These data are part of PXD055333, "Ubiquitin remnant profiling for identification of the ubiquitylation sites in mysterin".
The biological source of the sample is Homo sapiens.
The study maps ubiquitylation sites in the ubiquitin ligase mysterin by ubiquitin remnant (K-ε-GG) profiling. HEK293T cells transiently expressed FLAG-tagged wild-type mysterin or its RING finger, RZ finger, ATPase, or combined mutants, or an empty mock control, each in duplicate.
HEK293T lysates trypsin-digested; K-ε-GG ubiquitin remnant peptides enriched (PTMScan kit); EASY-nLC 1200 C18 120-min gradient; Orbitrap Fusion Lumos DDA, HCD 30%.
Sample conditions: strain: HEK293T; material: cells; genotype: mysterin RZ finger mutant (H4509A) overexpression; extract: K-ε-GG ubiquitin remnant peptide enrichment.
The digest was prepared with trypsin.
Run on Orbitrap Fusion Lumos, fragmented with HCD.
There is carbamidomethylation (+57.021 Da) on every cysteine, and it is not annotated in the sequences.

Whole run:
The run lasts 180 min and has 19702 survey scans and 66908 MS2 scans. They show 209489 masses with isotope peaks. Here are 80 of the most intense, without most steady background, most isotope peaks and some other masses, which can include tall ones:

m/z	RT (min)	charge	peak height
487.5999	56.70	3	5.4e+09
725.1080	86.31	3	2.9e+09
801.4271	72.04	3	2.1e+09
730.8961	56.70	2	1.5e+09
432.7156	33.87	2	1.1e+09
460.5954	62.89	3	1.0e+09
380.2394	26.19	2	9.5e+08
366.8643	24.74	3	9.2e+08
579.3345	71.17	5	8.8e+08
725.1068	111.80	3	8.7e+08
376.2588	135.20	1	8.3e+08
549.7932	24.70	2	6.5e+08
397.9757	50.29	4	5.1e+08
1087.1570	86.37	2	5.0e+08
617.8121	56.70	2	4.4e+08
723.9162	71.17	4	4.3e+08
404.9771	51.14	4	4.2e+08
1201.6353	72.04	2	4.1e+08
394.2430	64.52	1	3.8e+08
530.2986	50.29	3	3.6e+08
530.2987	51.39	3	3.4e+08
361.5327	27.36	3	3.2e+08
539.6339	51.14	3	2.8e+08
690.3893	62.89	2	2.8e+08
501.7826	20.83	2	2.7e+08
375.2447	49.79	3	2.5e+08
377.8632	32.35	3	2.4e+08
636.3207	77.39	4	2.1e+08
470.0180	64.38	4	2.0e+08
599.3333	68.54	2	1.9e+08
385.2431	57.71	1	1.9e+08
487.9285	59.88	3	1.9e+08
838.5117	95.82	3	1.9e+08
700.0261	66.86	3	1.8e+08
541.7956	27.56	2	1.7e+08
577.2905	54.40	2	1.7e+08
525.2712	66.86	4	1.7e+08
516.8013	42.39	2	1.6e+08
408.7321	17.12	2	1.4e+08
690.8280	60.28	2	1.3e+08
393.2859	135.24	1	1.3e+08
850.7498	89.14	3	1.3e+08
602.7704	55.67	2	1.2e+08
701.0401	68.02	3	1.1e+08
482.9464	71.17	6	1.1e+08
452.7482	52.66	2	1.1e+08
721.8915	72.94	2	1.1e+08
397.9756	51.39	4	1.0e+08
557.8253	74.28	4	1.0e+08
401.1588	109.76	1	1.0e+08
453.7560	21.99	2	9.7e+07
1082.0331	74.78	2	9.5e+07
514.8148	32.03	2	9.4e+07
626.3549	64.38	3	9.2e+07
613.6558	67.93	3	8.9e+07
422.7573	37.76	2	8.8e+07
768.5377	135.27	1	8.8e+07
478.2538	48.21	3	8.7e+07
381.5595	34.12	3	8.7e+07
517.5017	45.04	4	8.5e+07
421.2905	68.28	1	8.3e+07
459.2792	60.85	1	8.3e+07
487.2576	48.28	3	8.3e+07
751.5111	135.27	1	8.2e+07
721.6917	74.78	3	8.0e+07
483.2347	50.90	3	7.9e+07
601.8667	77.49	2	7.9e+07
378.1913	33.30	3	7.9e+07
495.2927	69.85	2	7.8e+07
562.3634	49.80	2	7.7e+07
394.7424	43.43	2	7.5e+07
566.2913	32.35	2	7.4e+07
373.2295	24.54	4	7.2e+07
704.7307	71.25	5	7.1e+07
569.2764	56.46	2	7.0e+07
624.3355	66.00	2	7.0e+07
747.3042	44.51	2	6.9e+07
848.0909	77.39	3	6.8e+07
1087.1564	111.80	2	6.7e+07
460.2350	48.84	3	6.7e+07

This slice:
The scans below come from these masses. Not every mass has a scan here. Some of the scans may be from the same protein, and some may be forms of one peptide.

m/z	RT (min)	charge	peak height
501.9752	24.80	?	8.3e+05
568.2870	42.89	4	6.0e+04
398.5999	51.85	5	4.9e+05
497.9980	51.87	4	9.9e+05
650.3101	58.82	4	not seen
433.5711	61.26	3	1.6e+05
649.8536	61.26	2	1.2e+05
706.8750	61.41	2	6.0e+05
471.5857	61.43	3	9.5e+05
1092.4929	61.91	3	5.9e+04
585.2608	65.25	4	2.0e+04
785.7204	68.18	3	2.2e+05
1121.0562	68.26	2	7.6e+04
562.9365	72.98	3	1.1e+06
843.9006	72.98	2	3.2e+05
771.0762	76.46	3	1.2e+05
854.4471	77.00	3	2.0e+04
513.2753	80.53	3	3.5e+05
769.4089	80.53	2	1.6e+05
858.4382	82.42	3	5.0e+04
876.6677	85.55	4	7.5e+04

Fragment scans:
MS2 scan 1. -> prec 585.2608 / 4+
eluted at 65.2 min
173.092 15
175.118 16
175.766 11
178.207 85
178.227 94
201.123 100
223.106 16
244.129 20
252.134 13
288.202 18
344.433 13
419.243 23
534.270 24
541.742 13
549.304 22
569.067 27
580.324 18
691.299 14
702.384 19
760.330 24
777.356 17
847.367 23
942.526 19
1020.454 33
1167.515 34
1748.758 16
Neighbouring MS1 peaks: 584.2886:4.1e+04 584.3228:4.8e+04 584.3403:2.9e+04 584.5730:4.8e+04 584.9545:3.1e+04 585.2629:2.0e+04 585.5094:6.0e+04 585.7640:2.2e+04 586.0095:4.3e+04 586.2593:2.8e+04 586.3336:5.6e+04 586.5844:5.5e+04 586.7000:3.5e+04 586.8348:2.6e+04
Sequence: [-17.0265]-QYK[+114.0429]EAIHDMNFSNEDMIR
Confidence: 90%
From: Transcription elongation factor A protein-like 2 (TCEAL2, Q9H3H9)
Marked peaks:
- 175.118: y1+
- 288.202: y2+
- 419.243: y3+
- 534.270: y4+
- 760.330: y6-NH3+
- 777.356: y6+
- 847.367: y7-NH3+

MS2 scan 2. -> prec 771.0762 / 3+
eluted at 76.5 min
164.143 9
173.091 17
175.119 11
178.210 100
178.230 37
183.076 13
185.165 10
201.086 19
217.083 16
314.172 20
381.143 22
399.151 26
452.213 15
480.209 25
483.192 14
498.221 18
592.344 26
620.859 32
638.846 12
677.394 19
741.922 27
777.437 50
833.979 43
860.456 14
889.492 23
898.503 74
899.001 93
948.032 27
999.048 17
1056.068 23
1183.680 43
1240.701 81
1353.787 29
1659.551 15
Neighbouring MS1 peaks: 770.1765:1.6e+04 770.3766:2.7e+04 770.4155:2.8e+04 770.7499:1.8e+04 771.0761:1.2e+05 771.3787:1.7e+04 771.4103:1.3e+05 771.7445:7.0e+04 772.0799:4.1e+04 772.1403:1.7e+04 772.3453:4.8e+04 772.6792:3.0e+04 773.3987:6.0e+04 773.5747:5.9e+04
Sequence: EADTVELAELGPLLEEK[+114.0429]GKR
Confidence: 65%
Alternatives: EADTVELAELGPLLEEKGK[+114.0429]R, 35%
The site of the modification is ambiguous.
From: Adiponectin receptor protein 1 (ADIPOR1, Q96A54)
Marked peaks for the leading candidate:
- 173.091: a2+
- 175.119: y1+
- 183.076: b2-H2O+
- 201.086: b2+
- 217.083: DT internal
- 314.172: ELA internal
- 399.151: b4-H2O+
- 498.221: b5-H2O+
- 592.344: y9++
- 620.859: y10++
- 677.394: y11++
- 741.922: y12++
- 777.437: y13++
- 833.979: y14++
- 860.456: y6+
- 889.492: y15-H2O++
- 898.503: y15++
- 899.001: y15++ iso1
- 948.032: y16++
- 1056.068: y18++
- 1183.680: y9+
- 1240.701: y10+
- 1353.787: y11+

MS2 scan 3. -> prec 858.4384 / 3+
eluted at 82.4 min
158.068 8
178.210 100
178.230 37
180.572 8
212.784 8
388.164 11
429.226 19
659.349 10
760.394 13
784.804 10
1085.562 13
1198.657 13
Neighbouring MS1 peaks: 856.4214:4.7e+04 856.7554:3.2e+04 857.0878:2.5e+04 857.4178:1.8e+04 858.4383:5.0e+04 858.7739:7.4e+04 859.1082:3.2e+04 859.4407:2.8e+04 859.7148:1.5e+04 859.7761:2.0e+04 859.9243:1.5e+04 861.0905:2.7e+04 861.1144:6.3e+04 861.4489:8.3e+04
Sequence: LNCFLEQDLK[+114.0429]LDIPTGTTPQR
Confidence: 90%
From: Kinesin-like protein KIF11 (KIF11, P52732)
Marked peaks:
- 388.164: b3+
- 429.226: y8++
- 659.349: y6+
- 760.394: y7+
- 1085.562: y10+
- 1198.657: y11+

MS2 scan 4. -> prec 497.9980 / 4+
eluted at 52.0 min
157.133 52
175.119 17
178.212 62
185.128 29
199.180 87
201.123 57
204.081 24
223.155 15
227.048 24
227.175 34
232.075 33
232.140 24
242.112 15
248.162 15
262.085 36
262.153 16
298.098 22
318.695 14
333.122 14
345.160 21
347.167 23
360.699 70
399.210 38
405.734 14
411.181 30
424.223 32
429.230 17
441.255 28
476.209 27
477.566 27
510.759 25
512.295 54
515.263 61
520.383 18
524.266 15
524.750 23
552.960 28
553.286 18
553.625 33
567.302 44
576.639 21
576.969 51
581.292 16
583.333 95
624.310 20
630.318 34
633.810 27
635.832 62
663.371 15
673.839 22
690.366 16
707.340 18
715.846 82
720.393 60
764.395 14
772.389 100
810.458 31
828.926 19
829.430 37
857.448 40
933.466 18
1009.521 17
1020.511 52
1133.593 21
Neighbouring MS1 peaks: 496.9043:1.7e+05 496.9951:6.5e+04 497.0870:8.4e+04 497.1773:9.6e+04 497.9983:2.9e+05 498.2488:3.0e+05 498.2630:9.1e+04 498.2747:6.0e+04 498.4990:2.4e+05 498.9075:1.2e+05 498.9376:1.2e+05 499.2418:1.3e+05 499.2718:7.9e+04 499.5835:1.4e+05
Sequence: TCAILCHIYHHALHSR
Confidence: 99%
From: Eukaryotic translation initiation factor 3 subunit C-like protein (EIF3CL, B5ME19) (or a close relative)
Marked peaks:
- 157.133: AI-CO internal
- 175.119: y1+
- 185.128: AI internal
- 199.180: IL-CO internal
- 204.081: CA-CO internal
- 227.175: IL internal
- 232.075: CA internal
- 262.085: b2+
- 262.153: y2+
- 298.098: CH internal
- 333.122: b3+
- 345.160: CAI internal
- 360.699: y6++
- 399.210: y3+
- 411.181: LCH internal
- 424.223: y10+++
- 429.230: y7++
- 477.566: y11+++
- 510.759: y8++
- 512.295: y4+
- 515.263: y12+++
- 524.266: ILCH internal
- 552.960: y13+++
- 567.302: y9++
- 576.639: y14+++
- 583.333: y5+
- 635.832: y10++
- 707.340: y11-NH3++
- 715.846: y11++
- 720.393: y6+
- 772.389: y12++
- 828.926: y13++
- 829.430: y13++ iso1
- 857.448: y7+
- 1020.511: y8+
- 1133.593: y9+

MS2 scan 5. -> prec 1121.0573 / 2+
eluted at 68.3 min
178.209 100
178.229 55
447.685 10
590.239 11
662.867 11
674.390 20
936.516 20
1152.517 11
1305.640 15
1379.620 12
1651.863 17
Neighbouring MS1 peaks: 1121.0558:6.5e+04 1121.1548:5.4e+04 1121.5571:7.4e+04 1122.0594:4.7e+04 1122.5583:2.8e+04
Sequence: KFLDGIYVSEK[+114.0429]GTVQQADE
Confidence: 60%
From: Large ribosomal subunit protein uL6 (RPL9, P32969), if the peptide is right
Marked peaks:
- 590.239: y5+
- 674.390: b6+
- 936.516: b8+
- 1651.863: b14+

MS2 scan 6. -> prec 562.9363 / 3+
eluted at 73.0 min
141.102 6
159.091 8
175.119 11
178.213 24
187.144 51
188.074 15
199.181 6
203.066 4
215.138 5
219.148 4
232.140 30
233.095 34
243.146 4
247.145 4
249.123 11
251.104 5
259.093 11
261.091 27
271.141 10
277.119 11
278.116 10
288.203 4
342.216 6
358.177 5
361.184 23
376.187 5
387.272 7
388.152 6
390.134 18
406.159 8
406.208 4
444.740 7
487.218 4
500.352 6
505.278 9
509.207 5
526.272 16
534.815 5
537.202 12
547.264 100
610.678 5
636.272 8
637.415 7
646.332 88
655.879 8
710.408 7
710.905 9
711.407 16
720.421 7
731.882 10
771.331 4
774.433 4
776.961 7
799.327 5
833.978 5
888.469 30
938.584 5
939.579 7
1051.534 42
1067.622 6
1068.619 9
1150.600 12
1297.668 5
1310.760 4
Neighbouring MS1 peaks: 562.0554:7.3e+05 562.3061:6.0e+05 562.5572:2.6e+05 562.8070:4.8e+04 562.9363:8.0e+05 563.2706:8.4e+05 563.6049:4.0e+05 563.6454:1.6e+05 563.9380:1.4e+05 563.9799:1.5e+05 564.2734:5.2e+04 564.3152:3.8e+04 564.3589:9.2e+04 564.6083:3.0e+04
Sequence: MEEFVYK[+114.0429]VWEGR
Confidence: 99%
From: Adiponectin receptor protein 1 (ADIPOR1, Q96A54)
Marked peaks:
- 159.091: immonium W
- 175.119: y1+
- 219.148: FV-CO internal
- 232.140: y2+
- 233.095: a2+
- 247.145: FV internal
- 249.123: EF-CO internal
- 259.093: EE internal
- 261.091: b2+
- 277.119: EF internal
- 342.216: K[+114.0429]V internal
- 358.177: EFV-H2O internal
- 361.184: y3+
- 376.187: EFV internal
- 388.152: EEF-H2O internal
- 390.134: b3+
- 406.159: EEF internal
- 406.208: YK[+114.0429] internal
- 444.740: y6++
- 505.278: VYK[+114.0429] internal
- 509.207: a4+
- 526.272: y7++
- 537.202: b4+
- 547.264: y4+
- 636.272: b5+
- 646.332: y5+
- 799.327: b6+
- 888.469: y6+
- 1051.534: y7+
- 1150.600: y8+
- 1297.668: y9+

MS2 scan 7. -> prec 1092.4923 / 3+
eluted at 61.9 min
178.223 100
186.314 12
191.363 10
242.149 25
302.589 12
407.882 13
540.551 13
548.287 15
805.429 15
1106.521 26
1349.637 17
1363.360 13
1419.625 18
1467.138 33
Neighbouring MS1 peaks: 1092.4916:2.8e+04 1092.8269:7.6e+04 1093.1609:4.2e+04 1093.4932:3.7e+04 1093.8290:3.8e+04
Sequence: QLTPPEGSSK[+114.0429]SEQDQAENEGEDSAVLMER
Confidence: 60%
From: Eukaryotic translation initiation factor 3 subunit C-like protein (EIF3CL, B5ME19) (or a close relative), if the peptide is right
Marked peaks:
- 242.149: b2+
- 548.287: y4+
- 805.429: y7+
- 1106.521: y10+
- 1467.138: y26++

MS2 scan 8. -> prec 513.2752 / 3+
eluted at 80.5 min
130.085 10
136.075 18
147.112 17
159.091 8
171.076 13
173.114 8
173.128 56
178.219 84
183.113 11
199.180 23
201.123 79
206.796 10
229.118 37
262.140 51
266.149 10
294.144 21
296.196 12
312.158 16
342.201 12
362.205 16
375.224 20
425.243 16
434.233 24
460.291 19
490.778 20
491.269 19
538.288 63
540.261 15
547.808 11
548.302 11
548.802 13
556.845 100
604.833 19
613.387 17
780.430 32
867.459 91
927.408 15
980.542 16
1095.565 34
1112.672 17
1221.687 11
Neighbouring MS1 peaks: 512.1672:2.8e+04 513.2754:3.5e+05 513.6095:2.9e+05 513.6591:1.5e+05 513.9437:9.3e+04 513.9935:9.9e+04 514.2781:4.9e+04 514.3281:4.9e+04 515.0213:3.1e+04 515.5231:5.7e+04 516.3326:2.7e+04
Sequence: ESILDLSK[+114.0429]YIDK
Confidence: 99%
From: U6 snRNA-associated Sm-like protein LSm7 (LSM7, Q9UK45)
Marked peaks:
- 130.085: y1-NH3+
- 136.075: immonium Y
- 147.112: y1+
- 173.128: SI-CO internal
- 183.113: SI-H2O internal
- 201.123: SI internal
- 229.118: LD internal
- 262.140: y2+
- 312.158: b3-H2O+
- 342.201: ILD internal
- 375.224: y3+
- 425.243: b4-H2O+
- 434.233: y6++
- 490.778: y7++
- 538.288: y4+
- 540.261: b5-H2O+
- 604.833: y9++
- 780.430: y5+
- 867.459: y6+
- 980.542: y7+
- 1095.565: y8+

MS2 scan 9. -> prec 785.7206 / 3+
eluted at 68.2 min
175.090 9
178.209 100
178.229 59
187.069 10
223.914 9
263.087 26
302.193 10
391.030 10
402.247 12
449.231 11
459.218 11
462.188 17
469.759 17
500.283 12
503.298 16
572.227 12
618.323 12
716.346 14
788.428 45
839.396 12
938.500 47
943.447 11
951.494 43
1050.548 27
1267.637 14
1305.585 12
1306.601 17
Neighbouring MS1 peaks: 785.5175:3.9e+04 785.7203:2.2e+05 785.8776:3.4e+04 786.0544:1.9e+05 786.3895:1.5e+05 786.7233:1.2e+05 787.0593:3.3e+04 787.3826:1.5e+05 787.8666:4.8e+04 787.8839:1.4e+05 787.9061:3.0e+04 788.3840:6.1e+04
Sequence: K[+114.0429]FLDGIYVSEK[+114.0429]GTVQQADE
Confidence: 40%
From: Large ribosomal subunit protein uL6 (RPL9, P32969), if the peptide is right
Marked peaks:
- 187.069: AD internal
- 263.087: y2+
- 459.218: SEK[+114.0429] internal
- 462.188: y4+
- 500.283: K[+114.0429]GTV internal
- 503.298: b3+
- 572.227: y5-H2O+
- 618.323: b4+
- 788.428: b6+
- 938.500: b15-H2O++
- 951.494: b7+
- 1050.548: b8+
- 1305.585: y11+

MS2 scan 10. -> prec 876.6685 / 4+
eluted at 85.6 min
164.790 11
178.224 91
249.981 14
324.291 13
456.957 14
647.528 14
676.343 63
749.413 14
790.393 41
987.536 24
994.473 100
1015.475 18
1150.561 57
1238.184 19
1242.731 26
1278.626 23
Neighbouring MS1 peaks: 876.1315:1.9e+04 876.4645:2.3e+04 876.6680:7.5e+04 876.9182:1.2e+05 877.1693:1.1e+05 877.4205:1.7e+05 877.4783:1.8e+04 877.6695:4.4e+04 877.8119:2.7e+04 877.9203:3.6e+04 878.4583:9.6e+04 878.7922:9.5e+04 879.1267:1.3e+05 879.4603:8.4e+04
Sequence: GKGEDSTLASSMGEATNSK[+114.0429]FLQGVGFNPFQER
Confidence: 45%
Alternatives: GK[+114.0429]GEDSTLASSMGEATNSKFLQGVGFNPFQER, 10%
The site of the modification is ambiguous.
From: Helicase ARIP4 (RAD54L2, Q9Y4B4), if the peptide is right
Marked peaks for the leading candidate:
- 676.343: y5+
- 790.393: y6+
- 994.473: y8+
- 1015.475: b11-H2O+
- 1150.561: y10+
- 1278.626: y11+

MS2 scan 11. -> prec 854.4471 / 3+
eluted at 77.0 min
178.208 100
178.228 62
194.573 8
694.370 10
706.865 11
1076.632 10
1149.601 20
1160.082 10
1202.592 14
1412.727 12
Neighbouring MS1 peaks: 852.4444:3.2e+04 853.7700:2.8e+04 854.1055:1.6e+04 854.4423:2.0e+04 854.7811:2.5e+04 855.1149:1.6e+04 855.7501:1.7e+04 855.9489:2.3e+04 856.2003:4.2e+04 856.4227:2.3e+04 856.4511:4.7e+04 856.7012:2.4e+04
Sequence: SVTRPAFLYNPLNK[+114.0429]QIDWER
Confidence: 60%
From: UPF0690 protein C1orf52 (C1orf52, Q8N6N3), if the peptide is right
Marked peaks:
- 706.865: y10++
- 1149.601: b10+
- 1202.592: y8+
- 1412.727: y10+

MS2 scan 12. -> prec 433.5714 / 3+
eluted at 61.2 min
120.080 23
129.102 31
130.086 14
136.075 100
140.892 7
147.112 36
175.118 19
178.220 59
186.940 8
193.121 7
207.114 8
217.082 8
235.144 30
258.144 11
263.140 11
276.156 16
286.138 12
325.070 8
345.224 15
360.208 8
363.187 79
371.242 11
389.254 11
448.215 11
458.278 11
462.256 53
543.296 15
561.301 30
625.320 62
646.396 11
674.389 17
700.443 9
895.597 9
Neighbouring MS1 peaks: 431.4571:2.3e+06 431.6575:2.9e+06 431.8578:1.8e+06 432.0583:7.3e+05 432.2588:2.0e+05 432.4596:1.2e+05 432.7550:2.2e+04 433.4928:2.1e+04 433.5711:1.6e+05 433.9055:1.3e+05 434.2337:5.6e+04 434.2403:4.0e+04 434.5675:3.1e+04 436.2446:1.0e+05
Sequence: KFLDGIYVSEK
Confidence: 99%
From: Large ribosomal subunit protein uL6 (RPL9, P32969)
Marked peaks:
- 120.080: immonium F
- 129.102: y1-H2O+
- 130.086: y1-NH3+
- 136.075: immonium Y
- 147.112: y1+
- 217.082: SE internal
- 235.144: YV-CO internal
- 258.144: y2-H2O+
- 263.140: YV internal
- 276.156: y2+
- 286.138: LDG internal
- 363.187: y3+
- 371.242: b3-H2O+
- 389.254: b3+
- 462.256: y4+
- 543.296: b5-H2O+
- 561.301: b5+
- 625.320: y5+
- 646.396: a6+
- 674.389: b6+

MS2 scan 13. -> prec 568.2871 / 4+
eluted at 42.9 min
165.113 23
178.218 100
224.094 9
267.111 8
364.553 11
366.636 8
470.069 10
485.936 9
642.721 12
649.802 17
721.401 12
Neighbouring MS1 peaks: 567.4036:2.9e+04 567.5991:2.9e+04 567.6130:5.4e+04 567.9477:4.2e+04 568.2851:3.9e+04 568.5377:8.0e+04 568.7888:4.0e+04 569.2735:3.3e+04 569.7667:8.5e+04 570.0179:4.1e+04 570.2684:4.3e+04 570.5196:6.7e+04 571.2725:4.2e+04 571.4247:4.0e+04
Sequence: GNAK[+114.0429]KPQEEDSPGPSTSSVLK
Confidence: 30%
Alternatives: GNAKK[+114.0429]PQEEDSPGPSTSSVLK, 25%
The site of the modification is ambiguous.
From: Selenoprotein S (SELENOS, Q9BQE4), if the peptide is right
Marked peaks for the leading candidate:
- 649.802: b11++
- 721.401: y7+

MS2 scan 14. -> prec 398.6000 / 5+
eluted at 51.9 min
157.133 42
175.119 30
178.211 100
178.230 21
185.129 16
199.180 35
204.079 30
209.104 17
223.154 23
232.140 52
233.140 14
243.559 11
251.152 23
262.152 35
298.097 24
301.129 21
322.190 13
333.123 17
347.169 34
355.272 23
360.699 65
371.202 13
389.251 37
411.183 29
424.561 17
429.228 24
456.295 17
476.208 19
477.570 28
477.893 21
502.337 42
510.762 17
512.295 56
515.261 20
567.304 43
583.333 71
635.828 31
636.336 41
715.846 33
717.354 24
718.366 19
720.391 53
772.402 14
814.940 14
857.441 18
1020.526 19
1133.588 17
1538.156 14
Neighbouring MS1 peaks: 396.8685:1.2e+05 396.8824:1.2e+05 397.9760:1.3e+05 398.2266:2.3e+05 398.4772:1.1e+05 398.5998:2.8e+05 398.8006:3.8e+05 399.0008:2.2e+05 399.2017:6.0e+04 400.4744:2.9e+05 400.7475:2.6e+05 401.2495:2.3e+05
The same neutral mass as scan 4, at another charge and at about the same time. Recurring here: scan 4's y8+, y8++, y9+, y9++, y10++, y11++, y11+++ and y12+++.
Sequence: TCAILCHIYHHALHSR
Confidence: 99%
From: Eukaryotic translation initiation factor 3 subunit C-like protein (EIF3CL, B5ME19) (or a close relative)
Marked peaks:
- 157.133: AI-CO internal
- 175.119: y1+
- 185.129: AI internal
- 209.104: HA internal
- 223.154: HI-CO internal
- 251.152: HI internal
- 262.152: y2+
- 298.097: CH internal
- 301.129: YH internal
- 322.190: HAL internal
- 333.123: b3+
- 360.699: y6++
- 411.183: LCH internal
- 429.228: y7++
- 477.570: y11+++
- 510.762: y8++
- 512.295: y4+
- 515.261: y12+++
- 567.304: y9++
- 583.333: y5+
- 635.828: y10++
- 715.846: y11++
- 720.391: y6+
- 857.441: y7+
- 1020.526: y8+
- 1133.588: y9+

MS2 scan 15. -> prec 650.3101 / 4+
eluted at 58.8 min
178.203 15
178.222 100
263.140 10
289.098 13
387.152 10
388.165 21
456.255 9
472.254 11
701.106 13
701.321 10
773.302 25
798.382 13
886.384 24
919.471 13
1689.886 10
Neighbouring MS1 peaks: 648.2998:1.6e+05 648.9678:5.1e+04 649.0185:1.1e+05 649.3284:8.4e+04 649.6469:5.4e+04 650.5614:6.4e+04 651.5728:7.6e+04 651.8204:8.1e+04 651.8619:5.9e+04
Sequence: EFEK[+114.0429]ALCRPGPDVVICDEGHR
Confidence: 60%
From: Helicase ARIP4 (RAD54L2, Q9Y4B4), if the peptide is right
Marked peaks:
- 387.152: y6++
- 701.321: b5-H2O+
- 773.302: y6+
- 798.382: b13-H2O++
- 886.384: y7+

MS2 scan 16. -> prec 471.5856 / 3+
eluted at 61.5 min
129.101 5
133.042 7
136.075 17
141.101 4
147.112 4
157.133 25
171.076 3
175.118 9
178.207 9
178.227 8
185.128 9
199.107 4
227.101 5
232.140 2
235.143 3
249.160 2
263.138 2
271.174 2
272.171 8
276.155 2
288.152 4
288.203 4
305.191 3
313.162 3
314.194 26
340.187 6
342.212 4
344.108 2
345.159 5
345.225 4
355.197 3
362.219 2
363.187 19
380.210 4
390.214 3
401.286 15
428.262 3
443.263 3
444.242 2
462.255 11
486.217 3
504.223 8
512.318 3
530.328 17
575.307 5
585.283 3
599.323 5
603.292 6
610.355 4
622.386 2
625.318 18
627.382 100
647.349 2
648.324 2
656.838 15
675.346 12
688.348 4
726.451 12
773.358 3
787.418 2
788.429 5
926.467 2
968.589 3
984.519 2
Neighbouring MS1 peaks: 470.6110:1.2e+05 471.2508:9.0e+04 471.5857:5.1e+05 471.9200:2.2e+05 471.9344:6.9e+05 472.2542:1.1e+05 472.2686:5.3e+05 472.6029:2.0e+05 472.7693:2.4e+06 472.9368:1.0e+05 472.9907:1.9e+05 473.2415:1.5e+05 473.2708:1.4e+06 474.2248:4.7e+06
Relative to scan 12, this peptide measures about 114.04 Da heavier. Shared peaks include scan 12's y1+, y2+, y3+, y4+ and y5+. Shifted by that mass: scan 12's b5+ to 675.346, b6+ to 788.429.
Sequence: K[+114.0429]FLDGIYVSEK
Confidence: 99%
From: Large ribosomal subunit protein uL6 (RPL9, P32969)
Marked peaks:
- 129.101: y1-H2O+
- 136.075: immonium Y
- 147.112: y1+
- 276.155: y2+
- 313.162: y5++
- 362.219: a2+
- 363.187: y3+
- 390.214: b2+
- 444.242: y4-H2O+
- 462.255: y4+
- 625.318: y5+
- 647.349: a5+
- 675.346: b5+
- 788.429: b6+

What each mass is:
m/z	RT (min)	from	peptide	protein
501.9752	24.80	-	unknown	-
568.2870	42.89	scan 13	GNAK[+114.0429]KPQEEDSPGPSTSSVLK (only a guess)	SELENOS, if the peptide is right
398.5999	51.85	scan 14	TCAILCHIYHHALHSR	EIF3CL (or a close relative)
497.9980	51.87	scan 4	TCAILCHIYHHALHSR	EIF3CL (or a close relative)
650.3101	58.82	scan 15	EFEK[+114.0429]ALCRPGPDVVICDEGHR (uncertain)	RAD54L2, if the peptide is right
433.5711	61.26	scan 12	KFLDGIYVSEK	RPL9
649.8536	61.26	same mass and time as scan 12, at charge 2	KFLDGIYVSEK	RPL9
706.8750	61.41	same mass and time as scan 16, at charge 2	K[+114.0429]FLDGIYVSEK	RPL9
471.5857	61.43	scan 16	K[+114.0429]FLDGIYVSEK	RPL9
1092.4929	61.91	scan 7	QLTPPEGSSK[+114.0429]SEQDQAENEGEDSAVLMER (uncertain)	EIF3CL (or a close relative), if the peptide is right
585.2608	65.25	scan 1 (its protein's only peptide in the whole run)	[-17.0265]-QYK[+114.0429]EAIHDMNFSNEDMIR	TCEAL2 (rests on one peptide)
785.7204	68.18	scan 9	K[+114.0429]FLDGIYVSEK[+114.0429]GTVQQADE (only a guess)	RPL9, if the peptide is right
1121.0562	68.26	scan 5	KFLDGIYVSEK[+114.0429]GTVQQADE (uncertain)	RPL9, if the peptide is right
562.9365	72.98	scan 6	MEEFVYK[+114.0429]VWEGR	ADIPOR1
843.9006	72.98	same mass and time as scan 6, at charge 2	MEEFVYK[+114.0429]VWEGR	ADIPOR1
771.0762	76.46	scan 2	EADTVELAELGPLLEEK[+114.0429]GKR (site uncertain)	ADIPOR1
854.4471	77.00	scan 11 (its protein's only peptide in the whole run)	SVTRPAFLYNPLNK[+114.0429]QIDWER (uncertain)	C1orf52, if the peptide is right (rests on one peptide)
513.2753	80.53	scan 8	ESILDLSK[+114.0429]YIDK	LSM7
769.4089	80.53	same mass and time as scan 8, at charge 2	ESILDLSK[+114.0429]YIDK	LSM7
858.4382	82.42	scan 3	LNCFLEQDLK[+114.0429]LDIPTGTTPQR	KIF11
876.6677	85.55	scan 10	GKGEDSTLASSMGEATNSK[+114.0429]FLQGVGFNPFQER (only a guess)	RAD54L2, if the peptide is right

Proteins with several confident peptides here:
- Scans 2 and 6: 2 peptides of Adiponectin receptor protein 1 (ADIPOR1, Q96A54). These scans cover residues 21-40 and 80-91 of its 375 residues.